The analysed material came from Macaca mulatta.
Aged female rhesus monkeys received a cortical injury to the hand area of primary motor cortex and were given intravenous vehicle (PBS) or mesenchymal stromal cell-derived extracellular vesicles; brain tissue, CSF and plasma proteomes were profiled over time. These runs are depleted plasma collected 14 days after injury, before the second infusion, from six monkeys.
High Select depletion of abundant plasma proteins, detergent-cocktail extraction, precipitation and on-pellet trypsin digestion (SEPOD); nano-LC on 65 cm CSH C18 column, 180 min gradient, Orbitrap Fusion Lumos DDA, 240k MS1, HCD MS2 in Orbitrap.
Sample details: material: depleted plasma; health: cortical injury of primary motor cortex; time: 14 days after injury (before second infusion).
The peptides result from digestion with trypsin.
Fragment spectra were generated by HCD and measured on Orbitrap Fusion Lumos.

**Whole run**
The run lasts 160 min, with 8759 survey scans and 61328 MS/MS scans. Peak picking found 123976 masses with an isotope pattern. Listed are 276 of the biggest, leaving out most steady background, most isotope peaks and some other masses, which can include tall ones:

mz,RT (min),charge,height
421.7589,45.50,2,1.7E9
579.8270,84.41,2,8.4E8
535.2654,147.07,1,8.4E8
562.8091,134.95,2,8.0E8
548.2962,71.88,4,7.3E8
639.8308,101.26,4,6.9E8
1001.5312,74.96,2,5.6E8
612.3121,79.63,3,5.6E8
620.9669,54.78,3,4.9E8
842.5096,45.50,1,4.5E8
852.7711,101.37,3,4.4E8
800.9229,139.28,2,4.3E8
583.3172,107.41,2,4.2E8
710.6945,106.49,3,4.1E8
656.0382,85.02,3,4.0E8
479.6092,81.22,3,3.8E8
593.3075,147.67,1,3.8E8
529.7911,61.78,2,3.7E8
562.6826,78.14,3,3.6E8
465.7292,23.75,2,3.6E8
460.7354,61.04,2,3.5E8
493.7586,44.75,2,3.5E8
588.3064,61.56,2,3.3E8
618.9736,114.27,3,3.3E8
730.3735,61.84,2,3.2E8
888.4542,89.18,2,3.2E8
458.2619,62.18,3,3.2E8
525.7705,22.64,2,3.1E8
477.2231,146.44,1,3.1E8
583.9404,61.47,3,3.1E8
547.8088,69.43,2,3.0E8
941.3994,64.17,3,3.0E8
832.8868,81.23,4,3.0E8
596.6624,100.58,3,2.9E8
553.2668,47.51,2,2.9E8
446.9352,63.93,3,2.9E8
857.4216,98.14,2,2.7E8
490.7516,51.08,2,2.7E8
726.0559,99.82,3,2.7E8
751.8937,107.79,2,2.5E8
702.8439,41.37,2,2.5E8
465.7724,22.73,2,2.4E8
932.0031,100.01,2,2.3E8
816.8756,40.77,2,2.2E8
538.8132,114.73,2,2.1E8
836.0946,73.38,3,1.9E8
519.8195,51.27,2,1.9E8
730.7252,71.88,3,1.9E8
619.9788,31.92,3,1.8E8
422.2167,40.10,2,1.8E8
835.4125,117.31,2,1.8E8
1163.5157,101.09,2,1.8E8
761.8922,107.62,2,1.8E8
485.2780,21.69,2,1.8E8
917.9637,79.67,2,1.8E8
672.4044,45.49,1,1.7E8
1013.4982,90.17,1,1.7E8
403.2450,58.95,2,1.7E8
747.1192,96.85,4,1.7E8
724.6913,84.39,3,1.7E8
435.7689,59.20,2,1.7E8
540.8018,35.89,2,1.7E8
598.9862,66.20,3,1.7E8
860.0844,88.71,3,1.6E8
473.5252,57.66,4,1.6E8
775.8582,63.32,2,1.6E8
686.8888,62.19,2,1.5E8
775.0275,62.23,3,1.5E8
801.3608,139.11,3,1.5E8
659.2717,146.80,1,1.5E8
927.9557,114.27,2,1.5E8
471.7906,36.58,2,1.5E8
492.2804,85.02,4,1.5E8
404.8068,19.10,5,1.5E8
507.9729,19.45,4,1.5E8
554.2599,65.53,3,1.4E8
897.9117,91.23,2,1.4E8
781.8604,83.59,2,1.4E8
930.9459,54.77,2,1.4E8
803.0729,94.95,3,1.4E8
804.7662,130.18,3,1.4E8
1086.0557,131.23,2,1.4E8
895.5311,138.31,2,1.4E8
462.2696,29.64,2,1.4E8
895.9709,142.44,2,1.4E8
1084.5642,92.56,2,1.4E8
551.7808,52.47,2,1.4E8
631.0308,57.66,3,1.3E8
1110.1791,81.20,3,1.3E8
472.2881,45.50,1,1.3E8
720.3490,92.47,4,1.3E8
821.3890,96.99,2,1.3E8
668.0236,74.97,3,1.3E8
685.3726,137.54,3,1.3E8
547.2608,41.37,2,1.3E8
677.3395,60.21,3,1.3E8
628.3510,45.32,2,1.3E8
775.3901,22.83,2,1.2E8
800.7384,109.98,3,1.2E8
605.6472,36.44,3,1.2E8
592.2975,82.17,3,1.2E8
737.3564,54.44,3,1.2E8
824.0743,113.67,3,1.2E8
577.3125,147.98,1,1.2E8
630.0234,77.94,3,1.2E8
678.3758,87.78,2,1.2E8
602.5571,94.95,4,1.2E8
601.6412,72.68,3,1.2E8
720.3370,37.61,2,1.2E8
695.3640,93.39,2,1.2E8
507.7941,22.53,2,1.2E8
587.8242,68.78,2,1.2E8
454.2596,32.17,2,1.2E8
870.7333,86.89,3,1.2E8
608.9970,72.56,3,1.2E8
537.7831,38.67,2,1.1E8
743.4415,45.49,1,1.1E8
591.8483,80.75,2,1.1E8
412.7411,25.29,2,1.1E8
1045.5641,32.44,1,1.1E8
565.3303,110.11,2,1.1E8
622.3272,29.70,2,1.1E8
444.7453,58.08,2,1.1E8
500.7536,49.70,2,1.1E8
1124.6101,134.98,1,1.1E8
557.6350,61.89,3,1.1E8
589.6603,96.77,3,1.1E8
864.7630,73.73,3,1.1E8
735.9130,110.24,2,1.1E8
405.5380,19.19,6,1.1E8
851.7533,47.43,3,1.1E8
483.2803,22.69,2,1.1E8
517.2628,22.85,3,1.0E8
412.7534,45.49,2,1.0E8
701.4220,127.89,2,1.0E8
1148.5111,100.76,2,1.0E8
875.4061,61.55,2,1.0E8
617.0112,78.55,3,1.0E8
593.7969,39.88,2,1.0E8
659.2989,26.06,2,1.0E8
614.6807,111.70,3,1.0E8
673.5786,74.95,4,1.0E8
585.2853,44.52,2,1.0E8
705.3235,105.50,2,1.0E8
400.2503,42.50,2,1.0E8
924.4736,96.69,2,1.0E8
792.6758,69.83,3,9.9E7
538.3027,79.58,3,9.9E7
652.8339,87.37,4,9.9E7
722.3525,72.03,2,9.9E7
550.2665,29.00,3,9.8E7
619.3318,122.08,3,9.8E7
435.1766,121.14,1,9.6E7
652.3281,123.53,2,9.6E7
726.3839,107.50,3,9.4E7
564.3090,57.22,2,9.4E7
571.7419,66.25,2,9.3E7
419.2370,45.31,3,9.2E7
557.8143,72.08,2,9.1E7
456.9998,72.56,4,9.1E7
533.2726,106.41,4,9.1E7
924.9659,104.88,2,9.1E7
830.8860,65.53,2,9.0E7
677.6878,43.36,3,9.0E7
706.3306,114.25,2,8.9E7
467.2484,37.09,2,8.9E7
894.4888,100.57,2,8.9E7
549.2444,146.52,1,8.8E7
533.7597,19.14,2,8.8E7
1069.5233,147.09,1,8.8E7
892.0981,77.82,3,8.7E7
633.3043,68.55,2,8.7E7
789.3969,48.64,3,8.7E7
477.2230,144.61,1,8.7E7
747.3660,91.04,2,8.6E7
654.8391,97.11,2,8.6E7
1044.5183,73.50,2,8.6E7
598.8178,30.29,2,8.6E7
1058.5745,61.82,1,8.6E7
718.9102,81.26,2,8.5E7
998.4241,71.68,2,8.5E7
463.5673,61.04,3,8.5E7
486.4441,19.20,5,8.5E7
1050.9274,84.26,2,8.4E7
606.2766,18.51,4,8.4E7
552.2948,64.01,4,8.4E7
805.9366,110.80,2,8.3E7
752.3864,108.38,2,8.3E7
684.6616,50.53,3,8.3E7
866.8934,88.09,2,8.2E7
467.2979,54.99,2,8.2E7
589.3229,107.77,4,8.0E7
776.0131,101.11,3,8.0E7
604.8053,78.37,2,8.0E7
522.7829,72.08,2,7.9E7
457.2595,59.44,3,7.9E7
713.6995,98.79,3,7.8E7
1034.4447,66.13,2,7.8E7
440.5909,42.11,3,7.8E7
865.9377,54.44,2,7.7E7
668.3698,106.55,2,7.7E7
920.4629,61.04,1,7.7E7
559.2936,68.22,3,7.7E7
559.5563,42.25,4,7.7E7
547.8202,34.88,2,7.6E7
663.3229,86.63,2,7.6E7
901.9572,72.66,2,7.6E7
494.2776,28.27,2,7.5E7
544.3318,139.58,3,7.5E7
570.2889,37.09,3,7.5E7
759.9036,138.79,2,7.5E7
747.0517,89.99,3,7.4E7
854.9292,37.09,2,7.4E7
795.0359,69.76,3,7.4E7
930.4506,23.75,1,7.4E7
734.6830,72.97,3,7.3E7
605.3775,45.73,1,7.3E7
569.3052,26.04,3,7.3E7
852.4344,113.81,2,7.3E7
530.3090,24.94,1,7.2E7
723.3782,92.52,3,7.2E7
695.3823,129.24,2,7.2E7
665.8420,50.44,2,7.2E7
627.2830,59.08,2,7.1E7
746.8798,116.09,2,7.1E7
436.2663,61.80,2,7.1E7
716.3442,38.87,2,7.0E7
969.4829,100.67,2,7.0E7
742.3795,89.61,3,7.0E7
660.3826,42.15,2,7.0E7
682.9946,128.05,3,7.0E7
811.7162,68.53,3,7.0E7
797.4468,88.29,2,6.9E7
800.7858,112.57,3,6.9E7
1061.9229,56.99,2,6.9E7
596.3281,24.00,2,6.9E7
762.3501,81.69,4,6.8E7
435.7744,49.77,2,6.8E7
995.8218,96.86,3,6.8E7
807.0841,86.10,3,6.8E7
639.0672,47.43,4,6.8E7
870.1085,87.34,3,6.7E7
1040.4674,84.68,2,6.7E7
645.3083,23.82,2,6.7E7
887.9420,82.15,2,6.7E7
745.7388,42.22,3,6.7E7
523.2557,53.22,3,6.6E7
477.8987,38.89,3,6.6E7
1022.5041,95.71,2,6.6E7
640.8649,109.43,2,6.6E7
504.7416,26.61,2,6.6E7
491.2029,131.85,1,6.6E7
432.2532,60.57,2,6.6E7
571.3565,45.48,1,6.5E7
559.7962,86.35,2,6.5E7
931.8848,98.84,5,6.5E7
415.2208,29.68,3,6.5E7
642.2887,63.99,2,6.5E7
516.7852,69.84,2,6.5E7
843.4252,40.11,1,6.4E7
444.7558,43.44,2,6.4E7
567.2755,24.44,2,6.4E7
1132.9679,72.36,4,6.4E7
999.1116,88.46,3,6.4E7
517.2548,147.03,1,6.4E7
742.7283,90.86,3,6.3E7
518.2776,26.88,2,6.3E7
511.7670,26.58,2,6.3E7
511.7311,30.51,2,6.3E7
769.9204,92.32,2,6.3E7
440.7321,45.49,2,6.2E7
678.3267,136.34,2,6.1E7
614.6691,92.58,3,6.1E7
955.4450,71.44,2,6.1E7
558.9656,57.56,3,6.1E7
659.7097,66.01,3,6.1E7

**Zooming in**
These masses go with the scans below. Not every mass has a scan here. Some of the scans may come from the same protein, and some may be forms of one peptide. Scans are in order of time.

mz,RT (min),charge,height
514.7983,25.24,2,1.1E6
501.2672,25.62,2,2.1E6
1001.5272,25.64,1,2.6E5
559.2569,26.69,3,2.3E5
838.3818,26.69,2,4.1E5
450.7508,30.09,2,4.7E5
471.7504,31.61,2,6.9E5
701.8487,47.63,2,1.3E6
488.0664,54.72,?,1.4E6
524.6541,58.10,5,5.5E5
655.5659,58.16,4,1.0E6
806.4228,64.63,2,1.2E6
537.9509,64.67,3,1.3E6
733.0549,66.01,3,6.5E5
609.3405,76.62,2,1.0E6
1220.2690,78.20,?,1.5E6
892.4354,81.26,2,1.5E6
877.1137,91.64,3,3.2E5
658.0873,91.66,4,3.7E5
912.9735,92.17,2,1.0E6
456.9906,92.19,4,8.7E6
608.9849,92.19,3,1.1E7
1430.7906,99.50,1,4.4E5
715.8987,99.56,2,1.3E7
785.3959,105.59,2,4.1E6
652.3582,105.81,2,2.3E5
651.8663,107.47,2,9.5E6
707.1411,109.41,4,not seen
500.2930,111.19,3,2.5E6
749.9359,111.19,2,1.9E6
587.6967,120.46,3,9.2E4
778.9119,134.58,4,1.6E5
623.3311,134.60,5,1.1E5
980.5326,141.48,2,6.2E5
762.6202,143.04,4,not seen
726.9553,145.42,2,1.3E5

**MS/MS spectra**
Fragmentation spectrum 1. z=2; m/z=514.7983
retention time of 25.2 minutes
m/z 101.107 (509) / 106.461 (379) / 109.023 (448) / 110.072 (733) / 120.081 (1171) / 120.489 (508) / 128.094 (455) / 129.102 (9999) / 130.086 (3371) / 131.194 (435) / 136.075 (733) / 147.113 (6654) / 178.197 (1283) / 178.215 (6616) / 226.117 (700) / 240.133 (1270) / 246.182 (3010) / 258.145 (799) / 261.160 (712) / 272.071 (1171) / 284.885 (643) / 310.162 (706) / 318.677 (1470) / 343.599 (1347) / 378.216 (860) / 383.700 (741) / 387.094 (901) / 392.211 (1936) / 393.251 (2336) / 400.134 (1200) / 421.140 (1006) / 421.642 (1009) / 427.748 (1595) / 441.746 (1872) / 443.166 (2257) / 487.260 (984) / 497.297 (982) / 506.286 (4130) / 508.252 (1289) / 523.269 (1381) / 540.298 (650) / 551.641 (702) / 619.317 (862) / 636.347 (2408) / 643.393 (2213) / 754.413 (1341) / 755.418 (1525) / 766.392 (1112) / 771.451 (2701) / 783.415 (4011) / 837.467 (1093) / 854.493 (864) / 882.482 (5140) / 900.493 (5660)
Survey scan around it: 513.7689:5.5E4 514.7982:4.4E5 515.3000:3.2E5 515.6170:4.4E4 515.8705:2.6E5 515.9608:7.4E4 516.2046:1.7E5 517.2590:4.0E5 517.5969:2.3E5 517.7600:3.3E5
Likeliest peptide: KEQHLFVK
Certainty: confident
Other candidates: nothing close
Protein: Apolipoprotein B-100 (APOB, F7CEU1)
Assigned peaks: y1-H2O at 129.10, y1 at 147.11, y7 at 900.49, b7 at 882.48, precursor-NH3++ at 506.29, b6 at 783.42, y1-NH3 at 130.09, y2 at 246.18, y6 at 771.45, b5 at 636.35, y3 at 393.25, y5 at 643.39, b6++ at 392.21, b7++ at 441.75, a6 at 755.42, b5++ at 318.68, int. EQHL at 508.25, b2-H2O at 240.13, Imm-F at 120.08, b6-NH3 at 766.39, a7 at 854.49, b5-NH3 at 619.32, b2 at 258.15, b6-NH3++ at 383.70, Imm-H at 110.07, int. LF at 261.16, b5-NH3++ at 310.16, a1 at 101.11

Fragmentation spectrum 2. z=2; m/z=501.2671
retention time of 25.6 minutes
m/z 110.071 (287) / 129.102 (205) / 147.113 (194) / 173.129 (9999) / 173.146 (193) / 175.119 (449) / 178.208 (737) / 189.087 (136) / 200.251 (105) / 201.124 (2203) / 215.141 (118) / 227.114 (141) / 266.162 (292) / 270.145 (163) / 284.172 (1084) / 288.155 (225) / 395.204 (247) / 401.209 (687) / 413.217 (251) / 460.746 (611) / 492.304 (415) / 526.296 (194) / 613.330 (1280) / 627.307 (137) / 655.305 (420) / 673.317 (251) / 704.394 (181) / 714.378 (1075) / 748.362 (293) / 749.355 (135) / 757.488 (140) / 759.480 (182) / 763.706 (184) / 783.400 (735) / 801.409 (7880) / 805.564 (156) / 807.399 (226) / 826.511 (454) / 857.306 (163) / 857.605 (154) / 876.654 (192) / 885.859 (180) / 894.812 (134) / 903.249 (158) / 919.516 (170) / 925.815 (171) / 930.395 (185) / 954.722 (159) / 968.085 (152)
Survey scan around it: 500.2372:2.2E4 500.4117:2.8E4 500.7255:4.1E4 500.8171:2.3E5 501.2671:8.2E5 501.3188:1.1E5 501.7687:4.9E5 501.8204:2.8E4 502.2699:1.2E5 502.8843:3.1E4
Likeliest peptide: SISTSLEHK
Certainty: confident
Other candidates: nothing close
Protein: Apolipoprotein B-100 (APOB, F7CEU1)
Assigned peaks: a2 at 173.13, y7 at 801.41, b2 at 201.12, y5 at 613.33, y2 at 284.17, y6 at 714.38, y7-H2O at 783.40, y7++ at 401.21, y2-H2O at 266.16, Imm-H at 110.07, y3 at 413.22, y3-H2O at 395.20, b3 at 288.16, y1-H2O at 129.10, y1 at 147.11, y4 at 526.30, b3-H2O at 270.15, int. ST at 189.09

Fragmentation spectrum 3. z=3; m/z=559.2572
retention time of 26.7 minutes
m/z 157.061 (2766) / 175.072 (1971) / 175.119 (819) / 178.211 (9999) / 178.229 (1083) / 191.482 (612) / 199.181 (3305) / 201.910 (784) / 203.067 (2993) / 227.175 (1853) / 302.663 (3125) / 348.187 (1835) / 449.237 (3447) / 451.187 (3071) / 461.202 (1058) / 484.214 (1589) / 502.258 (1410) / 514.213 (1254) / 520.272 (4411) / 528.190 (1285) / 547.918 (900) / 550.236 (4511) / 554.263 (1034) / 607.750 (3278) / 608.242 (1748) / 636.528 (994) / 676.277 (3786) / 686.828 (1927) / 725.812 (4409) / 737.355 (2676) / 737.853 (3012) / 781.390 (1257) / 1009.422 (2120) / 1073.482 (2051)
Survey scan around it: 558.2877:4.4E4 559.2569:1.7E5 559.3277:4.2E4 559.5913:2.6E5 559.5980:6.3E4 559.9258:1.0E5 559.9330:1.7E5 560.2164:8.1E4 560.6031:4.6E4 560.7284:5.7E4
Likeliest peptide: SDTNGKYENFATSNK
Certainty: confident
Other candidates: nothing close
Protein: Apolipoprotein B-100 (APOB, F7CEU1)
Assigned peaks: y5 at 520.27, y4 at 449.24, y13++ iso1 at 737.85, b2 at 203.07, y13++ at 737.36, b9 at 1009.42, y9 at 1073.48, a2 at 175.07, y12++ at 686.83, y3 at 348.19, y5-H2O at 502.26, y7 at 781.39

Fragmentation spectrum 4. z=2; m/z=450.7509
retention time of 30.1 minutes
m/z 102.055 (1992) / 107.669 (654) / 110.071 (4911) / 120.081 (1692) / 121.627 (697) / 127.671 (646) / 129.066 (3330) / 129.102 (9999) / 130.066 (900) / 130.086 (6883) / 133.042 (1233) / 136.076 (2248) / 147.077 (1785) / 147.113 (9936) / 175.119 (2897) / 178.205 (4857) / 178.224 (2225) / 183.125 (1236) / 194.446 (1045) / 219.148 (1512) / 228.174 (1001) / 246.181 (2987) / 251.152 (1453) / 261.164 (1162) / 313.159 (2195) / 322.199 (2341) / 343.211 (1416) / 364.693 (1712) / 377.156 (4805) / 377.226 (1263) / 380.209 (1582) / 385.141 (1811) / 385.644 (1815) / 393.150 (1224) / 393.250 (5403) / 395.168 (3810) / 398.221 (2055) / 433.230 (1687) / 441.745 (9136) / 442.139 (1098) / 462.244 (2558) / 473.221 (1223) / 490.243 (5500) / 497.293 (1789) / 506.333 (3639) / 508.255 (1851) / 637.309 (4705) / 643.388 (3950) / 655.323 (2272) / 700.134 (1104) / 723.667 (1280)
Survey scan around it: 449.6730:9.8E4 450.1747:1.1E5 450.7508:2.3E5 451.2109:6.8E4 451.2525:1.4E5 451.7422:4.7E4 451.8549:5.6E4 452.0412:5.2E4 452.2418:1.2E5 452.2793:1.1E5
Against scan 1, the neutral mass is about 128.09 Da lighter. Shared peaks include that scan's y1, y2, y3 and y5. Moved by the same mass: that scan's b5 to 508.26 (b4 here), b6 to 655.32 (b5 here).
Likeliest peptide: EQHLFVK
Certainty: confident
Other candidates: nothing close
Protein: Apolipoprotein B-100 (APOB, F7CEU1)
Assigned peaks: y1-H2O at 129.10, y1 at 147.11, precursor-H2O++ at 441.75, y1-NH3 at 130.09, b4-H2O at 490.24, y3 at 393.25, Imm-H at 110.07, b3-H2O at 377.16, b5-H2O at 637.31, y5 at 643.39, b3 at 395.17, y4 at 506.33, y2 at 246.18, y5++ at 322.20, b5 at 655.32, int. HLF at 398.22, a1 at 102.06, b4 at 508.26, Imm-F at 120.08, int. HL at 251.15

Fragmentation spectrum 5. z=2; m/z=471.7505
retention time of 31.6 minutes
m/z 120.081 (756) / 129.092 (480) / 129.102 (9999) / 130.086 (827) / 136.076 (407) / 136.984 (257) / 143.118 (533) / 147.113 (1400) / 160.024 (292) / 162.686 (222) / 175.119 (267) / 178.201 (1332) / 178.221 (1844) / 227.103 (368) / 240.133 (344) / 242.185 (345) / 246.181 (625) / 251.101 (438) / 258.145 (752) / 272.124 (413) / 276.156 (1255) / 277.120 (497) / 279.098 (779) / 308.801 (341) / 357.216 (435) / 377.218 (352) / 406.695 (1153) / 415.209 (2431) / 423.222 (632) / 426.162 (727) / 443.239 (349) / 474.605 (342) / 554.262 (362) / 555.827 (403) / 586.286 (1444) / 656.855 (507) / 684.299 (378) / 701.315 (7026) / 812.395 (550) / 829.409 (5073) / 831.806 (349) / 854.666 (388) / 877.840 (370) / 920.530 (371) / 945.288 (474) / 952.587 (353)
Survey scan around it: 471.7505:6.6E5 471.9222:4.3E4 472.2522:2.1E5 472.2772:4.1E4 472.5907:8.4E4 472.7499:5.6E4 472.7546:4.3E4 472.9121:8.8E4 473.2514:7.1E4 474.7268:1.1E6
Likeliest peptide: IKDYFEK
Certainty: confident
Other candidates: nothing close
Protein: Apolipoprotein B-100 (APOB, F7CEU1)
Assigned peaks: y1-H2O at 129.10, y5 at 701.32, y6 at 829.41, y6++ at 415.21, y4 at 586.29, y1 at 147.11, y2 at 276.16, y6-NH3++ at 406.70, y1-NH3 at 130.09, int. DY at 279.10, Imm-F at 120.08, y2-H2O at 258.15, y3 at 423.22, int. FE at 277.12, int. DY-CO at 251.10, b3 at 357.22, Imm-Y at 136.08, int. KDYF at 554.26, b2 at 242.19

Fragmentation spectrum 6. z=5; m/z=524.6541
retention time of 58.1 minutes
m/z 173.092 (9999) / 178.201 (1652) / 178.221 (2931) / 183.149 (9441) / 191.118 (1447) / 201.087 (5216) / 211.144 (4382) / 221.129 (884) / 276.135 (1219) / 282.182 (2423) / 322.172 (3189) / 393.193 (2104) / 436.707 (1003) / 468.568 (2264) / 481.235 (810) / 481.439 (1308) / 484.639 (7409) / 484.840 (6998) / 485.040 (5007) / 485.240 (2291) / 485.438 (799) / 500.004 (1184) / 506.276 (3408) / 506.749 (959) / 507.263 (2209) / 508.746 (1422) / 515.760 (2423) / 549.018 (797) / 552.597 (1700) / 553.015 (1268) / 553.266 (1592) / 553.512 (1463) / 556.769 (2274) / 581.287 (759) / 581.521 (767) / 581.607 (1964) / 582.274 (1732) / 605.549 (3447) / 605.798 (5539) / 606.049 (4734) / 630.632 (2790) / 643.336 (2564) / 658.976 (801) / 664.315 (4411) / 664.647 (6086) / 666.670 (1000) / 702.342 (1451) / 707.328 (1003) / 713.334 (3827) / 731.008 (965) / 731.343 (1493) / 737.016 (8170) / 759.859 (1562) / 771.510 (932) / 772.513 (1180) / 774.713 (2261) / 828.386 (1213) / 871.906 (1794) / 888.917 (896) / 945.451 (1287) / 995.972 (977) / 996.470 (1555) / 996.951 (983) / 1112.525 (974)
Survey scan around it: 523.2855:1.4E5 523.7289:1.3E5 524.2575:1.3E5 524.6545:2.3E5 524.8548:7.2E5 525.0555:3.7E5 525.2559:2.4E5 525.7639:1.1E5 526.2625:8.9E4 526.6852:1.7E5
Likeliest peptide: AEPLAFTFSHDYKGSTSHHLMSR
Certainty: confident
Other candidates: nothing close
Protein: Apolipoprotein B-100 (APOB, F7CEU1)
Assigned peaks: a2 at 173.09, int. PL-CO at 183.15, y19+++ at 737.02, y21^5 at 484.64, y21^5 iso1 at 484.84, y17+++ iso1 at 664.65, b2 at 201.09, y21^5 iso2 at 485.04, y17+++ at 664.32, int. PL at 211.14, y18+++ at 713.33, y4 at 506.28, y5++ at 322.17, y16+++ at 630.63, y5 at 643.34, int. PLA at 282.18, y21^5 iso3 at 485.24, y10++ at 556.77, y12+++ at 468.57, y20+++ at 774.71, y3 at 393.19, y15+++ at 581.61, y15++ at 871.91, y14+++ at 552.60, y13++ at 759.86, y17++ iso1 at 996.47, y12++ at 702.34, y16++ at 945.45, y14++ at 828.39, y17++ at 995.97, y10 at 1112.53

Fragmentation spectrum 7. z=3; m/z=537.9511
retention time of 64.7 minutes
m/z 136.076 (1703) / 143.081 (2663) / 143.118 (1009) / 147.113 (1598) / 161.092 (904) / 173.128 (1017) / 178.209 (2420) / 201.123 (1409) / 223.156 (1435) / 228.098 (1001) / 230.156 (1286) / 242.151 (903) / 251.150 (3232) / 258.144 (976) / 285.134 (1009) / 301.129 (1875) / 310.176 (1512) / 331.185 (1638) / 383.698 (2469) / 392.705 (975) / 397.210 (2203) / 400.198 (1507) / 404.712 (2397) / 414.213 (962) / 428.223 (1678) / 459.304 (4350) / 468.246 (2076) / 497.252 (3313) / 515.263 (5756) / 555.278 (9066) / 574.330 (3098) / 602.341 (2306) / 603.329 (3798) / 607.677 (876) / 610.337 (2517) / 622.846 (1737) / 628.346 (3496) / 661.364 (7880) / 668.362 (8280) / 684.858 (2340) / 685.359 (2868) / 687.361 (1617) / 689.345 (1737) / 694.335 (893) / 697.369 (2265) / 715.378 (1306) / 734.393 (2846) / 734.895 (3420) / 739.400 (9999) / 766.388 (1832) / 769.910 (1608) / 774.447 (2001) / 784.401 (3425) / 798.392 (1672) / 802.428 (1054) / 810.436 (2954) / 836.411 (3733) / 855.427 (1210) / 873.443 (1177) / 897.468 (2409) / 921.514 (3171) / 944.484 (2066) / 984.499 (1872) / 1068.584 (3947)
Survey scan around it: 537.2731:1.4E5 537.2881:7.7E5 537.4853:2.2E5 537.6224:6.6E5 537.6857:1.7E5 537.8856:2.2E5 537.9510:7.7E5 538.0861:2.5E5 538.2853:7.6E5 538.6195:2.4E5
Likeliest peptide: HIYTISSAALSASYK
Certainty: confident
Other candidates: nothing close
Protein: Apolipoprotein B-100 (APOB, F7CEU1)
Assigned peaks: y7 at 739.40, y5 at 555.28, y6 at 668.36, b4 at 515.26, b5 at 628.35, b7-H2O at 784.40, b4-H2O at 497.25, b2 at 251.15, y8 at 810.44, b5-H2O at 610.34, y9 at 897.47, b6-H2O at 697.37, y3 at 397.21, y4 at 468.25, b9 at 944.48, y10 at 984.50, Imm-Y at 136.08, b8-H2O++ at 428.22, y1 at 147.11, y2 at 310.18, a2 at 223.16, int. IS at 201.12, b6 at 715.38, b8 at 873.44, int. IS-CO at 173.13, b7-H2O++ at 392.71, b3 at 414.21
Looks chimeric with: AAVYHFFISDGVRK, 3+, precursor 537.29. Ions: b2 at 143.08, b3 at 242.15, y4 at 459.30, y5 at 574.33, y6 at 661.36, b6 at 689.35, y7 at 774.45, b7 at 836.41, y8 at 921.51, y9 at 1068.58

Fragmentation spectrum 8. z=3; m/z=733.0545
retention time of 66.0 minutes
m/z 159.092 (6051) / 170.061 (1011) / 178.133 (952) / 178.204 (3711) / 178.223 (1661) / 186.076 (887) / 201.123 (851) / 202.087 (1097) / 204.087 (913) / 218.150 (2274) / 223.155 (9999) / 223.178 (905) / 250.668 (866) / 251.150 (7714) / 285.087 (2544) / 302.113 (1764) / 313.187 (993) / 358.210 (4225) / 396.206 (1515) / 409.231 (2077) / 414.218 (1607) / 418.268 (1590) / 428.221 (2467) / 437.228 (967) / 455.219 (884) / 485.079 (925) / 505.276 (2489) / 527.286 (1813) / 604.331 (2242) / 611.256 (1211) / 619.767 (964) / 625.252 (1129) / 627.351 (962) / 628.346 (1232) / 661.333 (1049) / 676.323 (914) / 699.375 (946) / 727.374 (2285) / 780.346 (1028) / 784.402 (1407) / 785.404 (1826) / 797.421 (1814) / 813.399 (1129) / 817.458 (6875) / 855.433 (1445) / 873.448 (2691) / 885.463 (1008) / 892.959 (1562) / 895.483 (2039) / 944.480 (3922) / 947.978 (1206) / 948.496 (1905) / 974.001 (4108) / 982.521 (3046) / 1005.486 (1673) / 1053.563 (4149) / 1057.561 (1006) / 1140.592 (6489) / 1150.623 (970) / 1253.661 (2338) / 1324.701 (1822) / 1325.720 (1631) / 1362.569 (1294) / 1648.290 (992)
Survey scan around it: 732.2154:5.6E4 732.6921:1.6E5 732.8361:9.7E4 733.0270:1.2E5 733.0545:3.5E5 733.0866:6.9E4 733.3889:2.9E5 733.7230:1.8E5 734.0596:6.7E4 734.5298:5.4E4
Against scan 7, the neutral mass is about 585.31 Da heavier. Shared peaks include scan 7's b2, b3, b5, b8 and b9. Shifted by that mass: that scan's y2 to 895.48 (y8 here), y3 to 982.52 (y9 here), y4 to 1053.56 (y10 here), y5 to 1140.59 (y11 here), y6 to 1253.66 (y12 here).
Likeliest peptide: HIYTISSAALSASYKADTVAK
Certainty: confident
Other candidates: nothing close
Protein: Apolipoprotein B-100 (APOB, F7CEU1)
Assigned peaks: a2 at 223.16, b2 at 251.15, y11 at 1140.59, y7-NH3++ at 358.21, y10 at 1053.56, y19++ at 974.00, b9 at 944.48, y9 at 982.52, b8 at 873.45, b8-H2O++ at 428.22, y12 at 1253.66, precursor-NH3+++ at 727.37, y2 at 218.15, y6 at 604.33, y8 at 895.48, y16++ at 785.40, y13 at 1324.70, b15++ at 797.42, y10++ at 527.29, b3 at 414.22, y4 at 418.27, b3-H2O at 396.21, b8-H2O at 855.43, b7-H2O at 784.40, b5 at 628.35, b10 at 1057.56, b8++ at 437.23, y12++ at 627.35, y2-NH3 at 201.12

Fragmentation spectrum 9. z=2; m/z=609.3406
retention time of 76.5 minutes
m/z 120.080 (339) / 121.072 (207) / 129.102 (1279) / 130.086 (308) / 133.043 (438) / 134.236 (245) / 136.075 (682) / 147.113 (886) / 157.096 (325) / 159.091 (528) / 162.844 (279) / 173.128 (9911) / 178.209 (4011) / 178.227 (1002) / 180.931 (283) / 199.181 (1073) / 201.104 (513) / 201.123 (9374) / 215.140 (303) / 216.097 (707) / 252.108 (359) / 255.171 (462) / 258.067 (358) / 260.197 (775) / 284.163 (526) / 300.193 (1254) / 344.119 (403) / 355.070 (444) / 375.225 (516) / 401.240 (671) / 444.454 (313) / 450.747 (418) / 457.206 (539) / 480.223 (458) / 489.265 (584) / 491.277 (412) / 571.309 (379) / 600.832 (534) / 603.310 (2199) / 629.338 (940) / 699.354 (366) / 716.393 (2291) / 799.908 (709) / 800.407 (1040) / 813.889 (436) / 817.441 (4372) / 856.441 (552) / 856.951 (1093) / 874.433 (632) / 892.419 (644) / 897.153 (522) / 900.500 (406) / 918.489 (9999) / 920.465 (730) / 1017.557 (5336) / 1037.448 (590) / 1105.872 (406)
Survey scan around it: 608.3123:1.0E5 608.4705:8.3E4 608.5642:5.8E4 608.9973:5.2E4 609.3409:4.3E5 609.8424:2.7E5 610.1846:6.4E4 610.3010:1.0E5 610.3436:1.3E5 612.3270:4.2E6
Likeliest peptide: SLVTTLNNDLK
Certainty: confident
Other candidates: nothing close
Protein: Apolipoprotein B-100 (APOB, F7CEU1)
Assigned peaks: y8 at 918.49, a2 at 173.13, b2 at 201.12, y9 at 1017.56, y7 at 817.44, y6 at 716.39, y5 at 603.31, y1-H2O at 129.10, b3 at 300.19, y1 at 147.11, y2 at 260.20, b4 at 401.24, y4 at 489.27, int. LNND at 457.21, precursor-NH3++ at 600.83, y3 at 375.23, y8-H2O++ at 450.75, int. NND at 344.12, y1-NH3 at 130.09, int. TL at 215.14

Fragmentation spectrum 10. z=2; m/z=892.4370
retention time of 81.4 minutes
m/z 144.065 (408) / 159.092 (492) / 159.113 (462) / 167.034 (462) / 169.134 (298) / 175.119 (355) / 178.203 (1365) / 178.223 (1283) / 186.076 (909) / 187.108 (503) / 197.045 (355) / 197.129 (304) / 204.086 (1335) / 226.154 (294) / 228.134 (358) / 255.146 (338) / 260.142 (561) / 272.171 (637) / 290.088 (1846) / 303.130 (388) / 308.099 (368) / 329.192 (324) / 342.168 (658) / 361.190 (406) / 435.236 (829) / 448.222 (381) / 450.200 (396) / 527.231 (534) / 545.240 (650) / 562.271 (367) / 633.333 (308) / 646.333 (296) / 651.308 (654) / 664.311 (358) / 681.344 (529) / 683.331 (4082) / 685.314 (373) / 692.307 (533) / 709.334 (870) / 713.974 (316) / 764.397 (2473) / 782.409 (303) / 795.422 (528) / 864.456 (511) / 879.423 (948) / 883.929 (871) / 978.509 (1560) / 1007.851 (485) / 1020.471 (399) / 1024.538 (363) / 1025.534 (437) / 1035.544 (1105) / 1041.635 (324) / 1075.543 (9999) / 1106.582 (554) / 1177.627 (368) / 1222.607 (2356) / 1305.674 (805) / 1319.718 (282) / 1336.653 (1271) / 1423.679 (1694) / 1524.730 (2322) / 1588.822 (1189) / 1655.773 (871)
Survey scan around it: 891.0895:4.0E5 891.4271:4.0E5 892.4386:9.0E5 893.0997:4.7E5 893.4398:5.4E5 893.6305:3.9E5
Likeliest peptide: KMTSNFPVDLSEYPR
Certainty: confident
Other candidates: nothing close
Protein: Apolipoprotein B-100 (APOB, F7CEU1)
Assigned peaks: y9 at 1075.54, y6 at 764.40, y10 at 1222.61, y13 at 1524.73, y12 at 1423.68, y11 at 1336.65, y7 at 879.42, precursor-NH3++ at 883.93, y14 at 1655.77, b6 at 709.33, y3 at 435.24, y5 at 651.31, b5-NH3 at 545.24, y2 at 272.17, b2 at 260.14, b6-NH3 at 692.31, b3 at 361.19, b9 at 1020.47, int. TSNF at 450.20, int. TSN at 303.13, b4 at 448.22, b5 at 562.27, y1 at 175.12, y2-NH3 at 255.15, int. PV at 197.13, int. PV-CO at 169.13

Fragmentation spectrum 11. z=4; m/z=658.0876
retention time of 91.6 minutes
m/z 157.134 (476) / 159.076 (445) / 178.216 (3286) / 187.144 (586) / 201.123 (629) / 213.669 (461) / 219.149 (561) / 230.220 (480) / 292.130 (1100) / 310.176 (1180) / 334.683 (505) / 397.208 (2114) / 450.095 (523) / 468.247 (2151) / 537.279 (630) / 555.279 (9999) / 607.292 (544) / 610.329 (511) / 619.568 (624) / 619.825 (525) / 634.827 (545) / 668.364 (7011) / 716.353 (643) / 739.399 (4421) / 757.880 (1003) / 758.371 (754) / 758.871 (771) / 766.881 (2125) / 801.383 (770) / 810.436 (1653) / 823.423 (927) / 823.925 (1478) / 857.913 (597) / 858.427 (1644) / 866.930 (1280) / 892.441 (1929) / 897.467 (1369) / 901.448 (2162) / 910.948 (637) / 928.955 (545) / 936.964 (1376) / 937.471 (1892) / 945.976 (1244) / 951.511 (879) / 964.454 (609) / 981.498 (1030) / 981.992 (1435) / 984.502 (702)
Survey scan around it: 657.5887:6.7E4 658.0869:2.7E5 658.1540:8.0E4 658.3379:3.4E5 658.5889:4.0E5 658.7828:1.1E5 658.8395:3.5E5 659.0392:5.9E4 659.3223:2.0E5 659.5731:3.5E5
Against scan 7, this peptide measures about 1017.49 Da heavier. Recurring here: that scan's y3, y4, y5, y6, y7, y8, y9 and y10.
Likeliest peptide: GAYQNNEIKHIYTISSAALSASYK
Certainty: confident
Other candidates: nothing close
Protein: Apolipoprotein B-100 (APOB, F7CEU1)
Assigned peaks: y5 at 555.28, y6 at 668.36, y7 at 739.40, b16-H2O++ at 901.45, y4 at 468.25, b13++ at 766.88, y3 at 397.21, b17-NH3++ at 937.47, y8 at 810.44, b15-NH3++ at 858.43, b14++ iso1 at 823.93, b18++ iso1 at 981.99, b17-H2O++ at 936.96, y9 at 897.47, b15++ at 866.93, b17++ at 945.98, y2 at 310.18, b3 at 292.13, b18++ at 981.50, b13-H2O++ at 757.88, b14++ at 823.42, b13-NH3++ iso1 at 758.87, b13-NH3++ at 758.37, y10 at 984.50, b12++ at 716.35, int. IS at 201.12, b11++ at 634.83, y6++ at 334.68, int. SA at 159.08

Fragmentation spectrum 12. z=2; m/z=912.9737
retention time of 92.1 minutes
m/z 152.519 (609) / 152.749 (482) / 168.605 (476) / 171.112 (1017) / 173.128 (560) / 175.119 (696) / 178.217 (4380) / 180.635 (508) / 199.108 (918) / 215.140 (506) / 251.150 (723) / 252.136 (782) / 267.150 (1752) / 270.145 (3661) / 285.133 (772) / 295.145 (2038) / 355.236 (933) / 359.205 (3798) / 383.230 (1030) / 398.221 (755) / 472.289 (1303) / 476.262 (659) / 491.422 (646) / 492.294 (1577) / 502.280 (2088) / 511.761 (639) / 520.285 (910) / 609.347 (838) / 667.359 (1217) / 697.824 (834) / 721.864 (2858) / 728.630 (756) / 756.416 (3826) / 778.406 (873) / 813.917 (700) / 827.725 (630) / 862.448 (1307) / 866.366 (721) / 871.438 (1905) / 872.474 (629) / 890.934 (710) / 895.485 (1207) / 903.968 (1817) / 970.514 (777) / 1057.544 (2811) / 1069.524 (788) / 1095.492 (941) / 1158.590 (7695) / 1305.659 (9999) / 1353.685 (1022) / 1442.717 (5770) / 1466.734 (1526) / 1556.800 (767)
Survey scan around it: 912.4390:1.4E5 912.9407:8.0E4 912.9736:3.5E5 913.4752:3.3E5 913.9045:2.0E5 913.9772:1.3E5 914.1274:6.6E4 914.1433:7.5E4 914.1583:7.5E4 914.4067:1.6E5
Likeliest peptide: TPALHFTSVDFHLPSR
Certainty: confident
Other candidates: nothing close
Protein: Apolipoprotein B-100 (APOB, F7CEU1)
Assigned peaks: y11 at 1305.66, y10 at 1158.59, y12 at 1442.72, y6 at 756.42, y3 at 359.21, b3 at 270.15, y12++ at 721.86, y9 at 1057.54, b5-H2O at 502.28, y7 at 871.44, precursor-H2O++ at 903.97, a5 at 492.29, b13 at 1466.73, y15++ at 862.45, y4 at 472.29, b6 at 667.36, b4 at 383.23, a2 at 171.11, a4 at 355.24, b2 at 199.11, b5 at 520.29, y13++ at 778.41, y5 at 609.35, b10 at 1069.52, b3-H2O at 252.14, y8 at 970.51, int. HF at 285.13, int. LHF at 398.22, int. LH at 251.15, y14++ at 813.92, y1 at 175.12

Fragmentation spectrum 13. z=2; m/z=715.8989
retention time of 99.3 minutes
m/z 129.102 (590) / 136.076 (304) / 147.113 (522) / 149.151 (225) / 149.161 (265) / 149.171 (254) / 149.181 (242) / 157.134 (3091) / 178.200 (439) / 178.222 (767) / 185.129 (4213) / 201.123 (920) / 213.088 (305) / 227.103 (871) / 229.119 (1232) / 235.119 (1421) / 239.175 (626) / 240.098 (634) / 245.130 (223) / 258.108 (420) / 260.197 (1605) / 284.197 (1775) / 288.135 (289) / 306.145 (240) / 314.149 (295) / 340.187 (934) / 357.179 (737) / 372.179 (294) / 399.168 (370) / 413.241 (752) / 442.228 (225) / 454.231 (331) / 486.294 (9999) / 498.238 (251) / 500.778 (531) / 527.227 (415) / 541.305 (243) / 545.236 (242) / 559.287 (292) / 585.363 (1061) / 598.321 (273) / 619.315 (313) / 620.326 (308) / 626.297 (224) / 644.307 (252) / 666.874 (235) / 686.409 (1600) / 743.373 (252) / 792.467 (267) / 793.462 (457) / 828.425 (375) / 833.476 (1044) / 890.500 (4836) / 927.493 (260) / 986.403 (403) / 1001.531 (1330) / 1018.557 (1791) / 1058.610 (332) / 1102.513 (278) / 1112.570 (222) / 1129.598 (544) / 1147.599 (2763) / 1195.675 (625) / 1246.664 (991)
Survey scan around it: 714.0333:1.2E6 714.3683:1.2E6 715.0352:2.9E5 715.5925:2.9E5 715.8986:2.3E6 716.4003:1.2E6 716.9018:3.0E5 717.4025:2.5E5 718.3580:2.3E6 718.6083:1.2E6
Likeliest peptide: ALVEQGFTVPEIK
Certainty: confident
Other candidates: nothing close
Protein: Apolipoprotein B-100 (APOB, F7CEU1)
Assigned peaks: y4 at 486.29, y8 at 890.50, b2 at 185.13, a2 at 157.13, y10 at 1147.60, y9 at 1018.56, b3 at 284.20, y2 at 260.20, y6 at 686.41, y9-NH3 at 1001.53, int. VE at 229.12, y5 at 585.36, y7 at 833.48, y11 at 1246.66, int. PEI at 340.19, int. TV at 201.12, int. PE at 227.10, b4 at 413.24, int. VEQ at 357.18, int. EQ-H2O at 240.10, y1-H2O at 129.10, y10-H2O at 1129.60, y9-H2O++ at 500.78, y1 at 147.11, int. EQ at 258.11, b8-H2O at 828.43, int. GFT-H2O at 288.14, b6 at 598.32, b9-H2O at 927.49, b5 at 541.31, int. GFT at 306.15

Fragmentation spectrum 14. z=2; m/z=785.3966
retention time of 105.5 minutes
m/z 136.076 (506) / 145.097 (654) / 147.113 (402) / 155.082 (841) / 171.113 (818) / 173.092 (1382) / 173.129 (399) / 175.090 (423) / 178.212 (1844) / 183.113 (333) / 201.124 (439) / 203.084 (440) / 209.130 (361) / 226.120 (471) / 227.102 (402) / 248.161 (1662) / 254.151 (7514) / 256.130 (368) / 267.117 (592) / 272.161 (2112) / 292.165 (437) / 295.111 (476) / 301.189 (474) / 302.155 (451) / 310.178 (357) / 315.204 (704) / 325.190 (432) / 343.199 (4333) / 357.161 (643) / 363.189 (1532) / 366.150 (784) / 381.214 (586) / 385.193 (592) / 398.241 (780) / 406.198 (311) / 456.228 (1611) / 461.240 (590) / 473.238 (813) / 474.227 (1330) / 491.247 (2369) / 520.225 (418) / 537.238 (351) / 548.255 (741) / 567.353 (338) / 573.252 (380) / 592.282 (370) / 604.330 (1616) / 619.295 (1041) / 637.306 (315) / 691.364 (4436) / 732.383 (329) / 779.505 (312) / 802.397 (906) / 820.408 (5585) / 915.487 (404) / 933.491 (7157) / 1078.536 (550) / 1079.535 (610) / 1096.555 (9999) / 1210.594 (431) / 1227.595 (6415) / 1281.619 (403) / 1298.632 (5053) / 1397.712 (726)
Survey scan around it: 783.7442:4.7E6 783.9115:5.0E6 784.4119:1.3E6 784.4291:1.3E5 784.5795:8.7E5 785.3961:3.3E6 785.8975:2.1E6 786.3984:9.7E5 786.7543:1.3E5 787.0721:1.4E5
Likeliest peptide: ATVAMYLESLQDTK
Certainty: confident
Other candidates: nothing close
Protein: Apolipoprotein B-100 (APOB, F7CEU1)
Assigned peaks: y9 at 1096.56, b3-H2O at 254.15, y8 at 933.49, y10 at 1227.60, y7 at 820.41, y11 at 1298.63, y6 at 691.36, b4 at 343.20, y4 at 491.25, b3 at 272.16, y2 at 248.16, y5 at 604.33, b5-H2O at 456.23, y3 at 363.19, b2 at 173.09, b6-H2O at 619.30, y7-H2O at 802.40, b2-H2O at 155.08, int. VA at 171.11, y4-H2O at 473.24, int. AMY at 366.15, y12 at 1397.71, a4 at 315.20, a2 at 145.10, y9-H2O iso1 at 1079.54, int. MY-CO at 267.12, y9-H2O at 1078.54, Imm-Y at 136.08, int. MY at 295.11, int. VAM at 302.16, int. AM at 203.08, int. TV at 201.12, b4-H2O at 325.19, int. AM-CO at 175.09, y8-H2O at 915.49, y1 at 147.11, int. TV-CO at 173.13, int. MYLE at 537.24, int. TV-H2O at 183.11, b7-H2O at 732.38, b6 at 637.31, int. YLE at 406.20

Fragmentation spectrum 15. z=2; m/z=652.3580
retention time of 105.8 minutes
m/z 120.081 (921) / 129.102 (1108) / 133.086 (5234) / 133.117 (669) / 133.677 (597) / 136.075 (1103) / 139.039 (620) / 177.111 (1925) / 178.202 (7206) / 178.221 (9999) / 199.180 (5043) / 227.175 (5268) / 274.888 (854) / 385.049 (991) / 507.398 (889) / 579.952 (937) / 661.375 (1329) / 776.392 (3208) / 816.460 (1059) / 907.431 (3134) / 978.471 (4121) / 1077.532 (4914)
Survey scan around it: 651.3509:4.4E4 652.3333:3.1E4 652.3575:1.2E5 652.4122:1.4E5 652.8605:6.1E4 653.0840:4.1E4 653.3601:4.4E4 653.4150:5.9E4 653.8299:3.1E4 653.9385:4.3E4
Likeliest peptide: LIVAMN(deam)SWLQK
Certainty: confident
Other candidates: nothing close
Protein: Apolipoprotein B-100 (APOB, F7CEU1)
Assigned peaks: b2 at 227.18, a2 at 199.18, y9 at 1077.53, y8 at 978.47, y6 at 776.39, y7 at 907.43, y1-H2O at 129.10

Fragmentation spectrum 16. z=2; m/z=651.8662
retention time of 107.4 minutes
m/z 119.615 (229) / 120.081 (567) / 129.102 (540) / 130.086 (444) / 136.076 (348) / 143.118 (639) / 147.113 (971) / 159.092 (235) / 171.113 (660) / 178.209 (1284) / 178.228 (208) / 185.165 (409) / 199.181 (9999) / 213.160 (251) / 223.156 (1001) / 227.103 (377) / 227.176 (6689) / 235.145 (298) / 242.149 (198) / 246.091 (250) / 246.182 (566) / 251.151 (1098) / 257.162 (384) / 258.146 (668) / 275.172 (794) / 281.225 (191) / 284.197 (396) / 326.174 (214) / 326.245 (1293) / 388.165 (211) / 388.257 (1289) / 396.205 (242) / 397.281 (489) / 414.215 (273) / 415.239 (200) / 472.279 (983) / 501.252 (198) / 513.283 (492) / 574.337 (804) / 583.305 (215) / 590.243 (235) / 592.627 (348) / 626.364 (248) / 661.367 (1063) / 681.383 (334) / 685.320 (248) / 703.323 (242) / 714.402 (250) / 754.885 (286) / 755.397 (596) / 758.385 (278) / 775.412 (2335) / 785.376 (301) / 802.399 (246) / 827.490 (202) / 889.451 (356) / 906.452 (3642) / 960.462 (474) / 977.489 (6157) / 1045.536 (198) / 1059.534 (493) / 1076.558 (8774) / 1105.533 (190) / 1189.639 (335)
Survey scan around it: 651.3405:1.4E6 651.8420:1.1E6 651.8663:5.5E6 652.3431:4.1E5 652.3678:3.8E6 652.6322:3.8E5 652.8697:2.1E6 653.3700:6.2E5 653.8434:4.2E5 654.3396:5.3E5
Relative to scan 15, this peptide measures about 0.98 Da lighter. Shared peaks include that scan's b2. Shifted by that mass: scan 15's y6 to 775.41, y7 to 906.45, y8 to 977.49, y9 to 1076.56.
Likeliest peptide: LIVAMNSWLQK
Certainty: confident
Other candidates: nothing close
Protein: Apolipoprotein B-100 (APOB, F7CEU1)
Assigned peaks: a2 at 199.18, y9 at 1076.56, b2 at 227.18, y8 at 977.49, y7 at 906.45, y6 at 775.41, b3 at 326.25, y3 at 388.26, y5 at 661.37, y1 at 147.11, y4 at 574.34, y2 at 275.17, y2-NH3 at 258.15, int. VA at 171.11, int. VA-CO at 143.12, y1-H2O at 129.10, y9-NH3 at 1059.53, b4 at 397.28, y8-NH3 at 960.46, y1-NH3 at 130.09, int. IV-CO at 185.17, int. IVA at 284.20, y2-H2O at 257.16, y10 at 1189.64, y6-NH3 at 758.39, int. IV at 213.16, int. MN at 246.09, Imm-W at 159.09, int. NSW at 388.17, int. IVAM at 415.24, int. LQ at 242.15

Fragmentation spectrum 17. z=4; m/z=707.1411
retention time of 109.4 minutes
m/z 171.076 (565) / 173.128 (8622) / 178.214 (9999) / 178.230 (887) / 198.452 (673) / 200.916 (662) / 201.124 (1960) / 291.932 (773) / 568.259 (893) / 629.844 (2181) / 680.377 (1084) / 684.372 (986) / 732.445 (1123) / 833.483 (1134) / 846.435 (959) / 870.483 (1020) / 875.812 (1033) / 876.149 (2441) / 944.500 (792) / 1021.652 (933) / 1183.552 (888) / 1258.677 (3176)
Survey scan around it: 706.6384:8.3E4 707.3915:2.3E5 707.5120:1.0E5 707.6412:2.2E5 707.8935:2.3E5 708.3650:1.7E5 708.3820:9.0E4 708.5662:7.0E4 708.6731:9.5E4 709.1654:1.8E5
Likeliest peptide: SISTSLEHKVSALLTPAEQTGTWKLK
Certainty: tentative
Other candidates: nothing close
Protein: Apolipoprotein B-100 (APOB, F7CEU1), if the peptide is right
Assigned peaks: a2 at 173.13, y11 at 1258.68, y24+++ iso1 at 876.15, y11++ at 629.84, b2 at 201.12, y7 at 833.48, y6 at 732.45, y12++ at 680.38, y24+++ at 875.81

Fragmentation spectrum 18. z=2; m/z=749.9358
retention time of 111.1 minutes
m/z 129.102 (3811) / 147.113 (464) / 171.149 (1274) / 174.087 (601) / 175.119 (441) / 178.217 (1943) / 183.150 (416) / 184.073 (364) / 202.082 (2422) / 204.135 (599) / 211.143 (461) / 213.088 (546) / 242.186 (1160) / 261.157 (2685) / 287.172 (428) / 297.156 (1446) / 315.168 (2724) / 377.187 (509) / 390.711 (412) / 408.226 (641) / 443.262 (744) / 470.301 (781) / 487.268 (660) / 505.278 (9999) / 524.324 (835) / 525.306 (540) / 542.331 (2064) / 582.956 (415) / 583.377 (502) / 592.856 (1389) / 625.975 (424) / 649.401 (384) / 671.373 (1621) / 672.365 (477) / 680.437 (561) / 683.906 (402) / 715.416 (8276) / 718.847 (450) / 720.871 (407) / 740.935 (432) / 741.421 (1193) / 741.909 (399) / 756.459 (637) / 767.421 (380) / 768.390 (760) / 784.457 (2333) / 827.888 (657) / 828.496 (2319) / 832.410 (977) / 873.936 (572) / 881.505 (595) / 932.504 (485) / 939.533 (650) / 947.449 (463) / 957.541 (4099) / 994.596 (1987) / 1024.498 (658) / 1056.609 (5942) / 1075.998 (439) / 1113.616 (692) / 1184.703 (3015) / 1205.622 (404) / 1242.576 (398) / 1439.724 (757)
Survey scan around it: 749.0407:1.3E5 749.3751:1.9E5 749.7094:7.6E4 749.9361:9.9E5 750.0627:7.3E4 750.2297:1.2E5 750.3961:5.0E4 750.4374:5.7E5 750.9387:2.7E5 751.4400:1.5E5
Likeliest peptide: NSLKVEIPLPFGGK
Certainty: confident
Other candidates: nothing close
Protein: Apolipoprotein B-100 (APOB, F7CEU1)
Assigned peaks: y5 at 505.28, y7 at 715.42, y10 at 1056.61, y9 at 957.54, y1-H2O at 129.10, y11 at 1184.70, b3 at 315.17, y3 at 261.16, b2 at 202.08, b7 at 784.46, y8 at 828.50, b5 at 542.33, b9 at 994.60, b6 at 671.37, b3-H2O at 297.16, y11++ at 592.86, precursor-NH3++ at 741.42, int. LK at 242.19, b5-H2O at 524.32, int. LKVE at 470.30, b4 at 443.26, y9-H2O at 939.53, y4 at 408.23, a7 at 756.46, a2 at 174.09, y2 at 204.14, b8 at 881.51, b5-NH3 at 525.31, y1 at 147.11, int. IP at 211.14, precursor-H2O++ at 740.94, a3 at 287.17, int. IP-CO at 183.15, y13-H2O++ at 683.91, y12++ at 649.40, b2-H2O at 184.07

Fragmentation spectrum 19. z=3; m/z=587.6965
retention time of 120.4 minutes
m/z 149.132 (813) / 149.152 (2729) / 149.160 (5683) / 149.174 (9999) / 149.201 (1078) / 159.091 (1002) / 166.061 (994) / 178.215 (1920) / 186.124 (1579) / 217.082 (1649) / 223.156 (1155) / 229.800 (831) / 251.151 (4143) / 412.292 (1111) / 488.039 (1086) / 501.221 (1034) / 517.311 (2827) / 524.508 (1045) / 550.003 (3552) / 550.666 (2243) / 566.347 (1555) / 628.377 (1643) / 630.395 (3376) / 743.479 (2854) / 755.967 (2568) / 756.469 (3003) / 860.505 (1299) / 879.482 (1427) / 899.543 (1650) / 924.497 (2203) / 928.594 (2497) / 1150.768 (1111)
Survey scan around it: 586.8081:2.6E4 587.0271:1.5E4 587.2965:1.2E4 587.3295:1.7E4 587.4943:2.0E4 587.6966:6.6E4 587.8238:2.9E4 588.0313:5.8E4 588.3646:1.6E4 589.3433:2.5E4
Likeliest peptide: LHDLQLLGKLLLTGAR
Certainty: fairly confident
Other candidates: nothing close
Protein: Apolipoprotein B-100 (APOB, F7CEU1)
Assigned peaks: b2 at 251.15, y15+++ at 550.00, y6 at 630.40, y14++ iso1 at 756.47, y7 at 743.48, y5 at 517.31, y14++ at 755.97, y9 at 928.59, b10++ at 566.35, a2 at 223.16, int. LLGK at 412.29

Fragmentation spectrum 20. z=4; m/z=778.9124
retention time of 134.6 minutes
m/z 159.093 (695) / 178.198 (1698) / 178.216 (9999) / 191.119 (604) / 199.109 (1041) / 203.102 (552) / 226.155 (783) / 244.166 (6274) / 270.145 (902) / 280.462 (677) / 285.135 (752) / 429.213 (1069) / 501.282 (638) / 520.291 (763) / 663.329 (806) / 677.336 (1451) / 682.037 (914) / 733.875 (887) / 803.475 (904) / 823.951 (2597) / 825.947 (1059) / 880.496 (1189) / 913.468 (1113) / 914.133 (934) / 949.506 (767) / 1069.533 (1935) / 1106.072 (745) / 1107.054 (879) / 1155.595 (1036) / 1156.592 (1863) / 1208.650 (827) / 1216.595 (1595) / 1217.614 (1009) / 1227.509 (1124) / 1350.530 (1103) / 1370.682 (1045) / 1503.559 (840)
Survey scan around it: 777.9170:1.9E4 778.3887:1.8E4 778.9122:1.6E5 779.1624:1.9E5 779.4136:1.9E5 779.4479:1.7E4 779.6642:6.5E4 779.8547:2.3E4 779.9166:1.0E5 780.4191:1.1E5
Against scan 12, this peptide measures about 1287.69 Da heavier. Shared peaks include that scan's b2, b3, b5 and b10.
Likeliest peptide: TPALHFTSVDFHLPSREFQVPTFTIPK
Certainty: fairly confident
Other candidates: nothing close
Protein: Apolipoprotein B-100 (APOB, F7CEU1)
Assigned peaks: y2 at 244.17, y14++ at 823.95, b10 at 1069.53, b11 at 1216.60, b12++ at 677.34, y15++ at 880.50, b2 at 199.11, b20++ at 1155.60, y17+++ at 682.04, y7 at 803.48, b3 at 270.15, b13++ at 733.88, y2-H2O at 226.16, b5 at 520.29, int. HF at 285.14, b19++ at 1106.07

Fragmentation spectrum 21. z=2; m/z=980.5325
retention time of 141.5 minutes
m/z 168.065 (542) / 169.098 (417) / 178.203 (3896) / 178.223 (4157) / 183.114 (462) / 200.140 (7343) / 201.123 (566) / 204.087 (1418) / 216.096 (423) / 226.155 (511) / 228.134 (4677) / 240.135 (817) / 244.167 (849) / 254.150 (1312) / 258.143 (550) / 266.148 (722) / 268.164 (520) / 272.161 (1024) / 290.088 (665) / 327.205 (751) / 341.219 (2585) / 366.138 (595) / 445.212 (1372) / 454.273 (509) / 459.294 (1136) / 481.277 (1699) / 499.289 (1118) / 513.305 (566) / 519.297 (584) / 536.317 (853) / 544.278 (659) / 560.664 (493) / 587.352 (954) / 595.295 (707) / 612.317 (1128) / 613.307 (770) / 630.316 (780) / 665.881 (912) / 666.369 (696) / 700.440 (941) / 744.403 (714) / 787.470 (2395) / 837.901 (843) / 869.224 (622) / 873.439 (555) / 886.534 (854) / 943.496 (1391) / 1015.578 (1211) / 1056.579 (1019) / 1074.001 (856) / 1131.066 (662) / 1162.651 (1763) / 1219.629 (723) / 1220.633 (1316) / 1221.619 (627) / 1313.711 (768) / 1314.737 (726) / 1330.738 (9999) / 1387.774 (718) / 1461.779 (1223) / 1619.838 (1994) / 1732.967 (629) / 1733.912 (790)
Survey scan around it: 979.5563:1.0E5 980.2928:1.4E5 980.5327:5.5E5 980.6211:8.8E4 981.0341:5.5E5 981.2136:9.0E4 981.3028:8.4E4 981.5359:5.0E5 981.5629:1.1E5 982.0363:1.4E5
Likeliest peptide: NILGTMPAFEVSLQALQK
Certainty: confident
Other candidates: nothing close
Protein: Apolipoprotein B-100 (APOB, F7CEU1)
Assigned peaks: y12 at 1330.74, a2 at 200.14, b2 at 228.13, b3 at 341.22, y7 at 787.47, y15 at 1619.84, y10 at 1162.65, b5-H2O at 481.28, int. PAFE at 445.21, int. LGT-H2O at 254.15, y13 at 1461.78, y9 at 1015.58, y4 at 459.29, b6-H2O at 612.32, b5 at 499.29, int. LGT at 272.16, y5 at 587.35, y6 at 700.44, y12++ at 665.88, y8 at 886.53, b6-NH3 at 613.31, y12-NH3 at 1313.71, int. PAFEV at 544.28, int. SL at 201.12, y2-NH3 at 258.14, int. SL-H2O at 183.11, int. PA at 169.10

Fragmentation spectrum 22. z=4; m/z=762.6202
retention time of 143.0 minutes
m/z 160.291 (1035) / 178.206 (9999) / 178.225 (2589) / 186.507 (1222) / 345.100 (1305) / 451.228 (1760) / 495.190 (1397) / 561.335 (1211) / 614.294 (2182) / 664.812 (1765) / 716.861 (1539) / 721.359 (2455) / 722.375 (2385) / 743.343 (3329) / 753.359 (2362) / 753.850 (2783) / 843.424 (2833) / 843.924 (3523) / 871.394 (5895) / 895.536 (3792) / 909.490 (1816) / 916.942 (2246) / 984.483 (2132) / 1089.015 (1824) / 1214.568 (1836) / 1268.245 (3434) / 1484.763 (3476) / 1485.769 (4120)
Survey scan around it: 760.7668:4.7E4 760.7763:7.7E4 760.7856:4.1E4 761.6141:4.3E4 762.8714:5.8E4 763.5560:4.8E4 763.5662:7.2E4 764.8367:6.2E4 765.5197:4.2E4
Likeliest peptide: YDKNQDVHTINLPFFETLQEYFER via the M+1 peak
Certainty: fairly confident
Other candidates: nothing close
Protein: Apolipoprotein B-100 (APOB, F7CEU1)
Assigned peaks: y6 at 871.39, b14++ iso1 at 843.92, y5 at 743.34, b14++ at 843.42, b12++ at 721.36, b15++ at 916.94, y4 at 614.29, y7 at 984.48, b10 at 1214.57, b11++ at 664.81, y3 at 451.23

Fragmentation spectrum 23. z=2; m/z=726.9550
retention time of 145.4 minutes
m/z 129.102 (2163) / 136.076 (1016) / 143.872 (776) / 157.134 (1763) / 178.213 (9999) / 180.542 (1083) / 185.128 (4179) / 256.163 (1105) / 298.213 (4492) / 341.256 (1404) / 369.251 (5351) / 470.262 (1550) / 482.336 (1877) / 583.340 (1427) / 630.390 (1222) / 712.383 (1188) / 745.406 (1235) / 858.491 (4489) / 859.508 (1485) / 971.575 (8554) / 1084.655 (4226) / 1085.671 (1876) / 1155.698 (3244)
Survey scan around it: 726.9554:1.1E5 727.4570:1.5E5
Likeliest peptide: IAIAIIIDQIIEK
Certainty: confident
Other candidates: nothing close
Protein: Apolipoprotein B-100 (APOB, F7CEU1)
Assigned peaks: y8 at 971.58, b4 at 369.25, b3 at 298.21, y7 at 858.49, y9 at 1084.66, b2 at 185.13, y10 at 1155.70, y1-H2O at 129.10, b5 at 482.34, a2 at 157.13, int. IIDQ at 470.26, a4 at 341.26, y6 at 745.41, y5 at 630.39, int. AIA at 256.16

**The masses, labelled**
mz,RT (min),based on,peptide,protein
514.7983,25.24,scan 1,KEQHLFVK,APOB
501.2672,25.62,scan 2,SISTSLEHK,APOB
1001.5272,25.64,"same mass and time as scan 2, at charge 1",SISTSLEHK,APOB
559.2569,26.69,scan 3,SDTNGKYENFATSNK,APOB
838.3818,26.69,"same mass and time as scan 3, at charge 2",SDTNGKYENFATSNK,APOB
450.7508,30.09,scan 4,EQHLFVK,APOB
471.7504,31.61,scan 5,IKDYFEK,APOB
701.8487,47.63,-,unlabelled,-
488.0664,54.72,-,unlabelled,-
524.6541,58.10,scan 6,AEPLAFTFSHDYKGSTSHHLMSR,APOB
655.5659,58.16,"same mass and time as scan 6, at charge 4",AEPLAFTFSHDYKGSTSHHLMSR,APOB
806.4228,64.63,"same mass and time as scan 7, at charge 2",HIYTISSAALSASYK,APOB
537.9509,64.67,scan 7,HIYTISSAALSASYK,APOB
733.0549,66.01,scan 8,HIYTISSAALSASYKADTVAK,APOB
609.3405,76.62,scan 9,SLVTTLNNDLK,APOB
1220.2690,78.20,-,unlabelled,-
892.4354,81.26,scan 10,KMTSNFPVDLSEYPR,APOB
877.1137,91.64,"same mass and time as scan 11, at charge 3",GAYQNNEIKHIYTISSAALSASYK,APOB
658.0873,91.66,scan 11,GAYQNNEIKHIYTISSAALSASYK,APOB
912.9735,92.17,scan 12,TPALHFTSVDFHLPSR,APOB
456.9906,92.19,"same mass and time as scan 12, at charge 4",TPALHFTSVDFHLPSR,APOB
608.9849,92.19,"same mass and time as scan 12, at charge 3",TPALHFTSVDFHLPSR,APOB
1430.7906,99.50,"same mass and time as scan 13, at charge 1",ALVEQGFTVPEIK,APOB
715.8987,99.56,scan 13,ALVEQGFTVPEIK,APOB
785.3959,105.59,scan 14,ATVAMYLESLQDTK,APOB
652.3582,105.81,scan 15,LIVAMN(deam)SWLQK,APOB
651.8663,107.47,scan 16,LIVAMNSWLQK,APOB
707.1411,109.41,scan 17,SISTSLEHKVSALLTPAEQTGTWKLK (uncertain),"APOB, if the peptide is right"
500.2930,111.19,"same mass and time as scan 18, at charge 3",NSLKVEIPLPFGGK,APOB
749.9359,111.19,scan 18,NSLKVEIPLPFGGK,APOB
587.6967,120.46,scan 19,LHDLQLLGKLLLTGAR,APOB
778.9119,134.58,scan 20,TPALHFTSVDFHLPSREFQVPTFTIPK,APOB
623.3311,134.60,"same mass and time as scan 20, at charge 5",TPALHFTSVDFHLPSREFQVPTFTIPK,APOB
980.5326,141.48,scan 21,NILGTMPAFEVSLQALQK,APOB
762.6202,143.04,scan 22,YDKNQDVHTINLPFFETLQEYFER via the M+1 peak,APOB
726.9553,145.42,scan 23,IAIAIIIDQIIEK,APOB

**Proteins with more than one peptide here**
- Scans 1, 2, 3, 4, 5, 6, 7, 8, 9, 10, 11, 12, 13, 14, 15, 16, 18, 19, 20, 21, 22 and 23: 21 peptides of Apolipoprotein B-100 (APOB, F7CEU1). These scans cover residues 785-800, 1184-1198, 1226-1236, 1288-1301, 1314-1340, 1471-1478, 1568-1582, 1788-1798, 1825-1854, 1931-1953, 1955-1963, 2056-2079, 2192-2204, 2382-2388, 2471-2484 and 2575-2605 of its 4555 residues. Scan 17 may belong here too.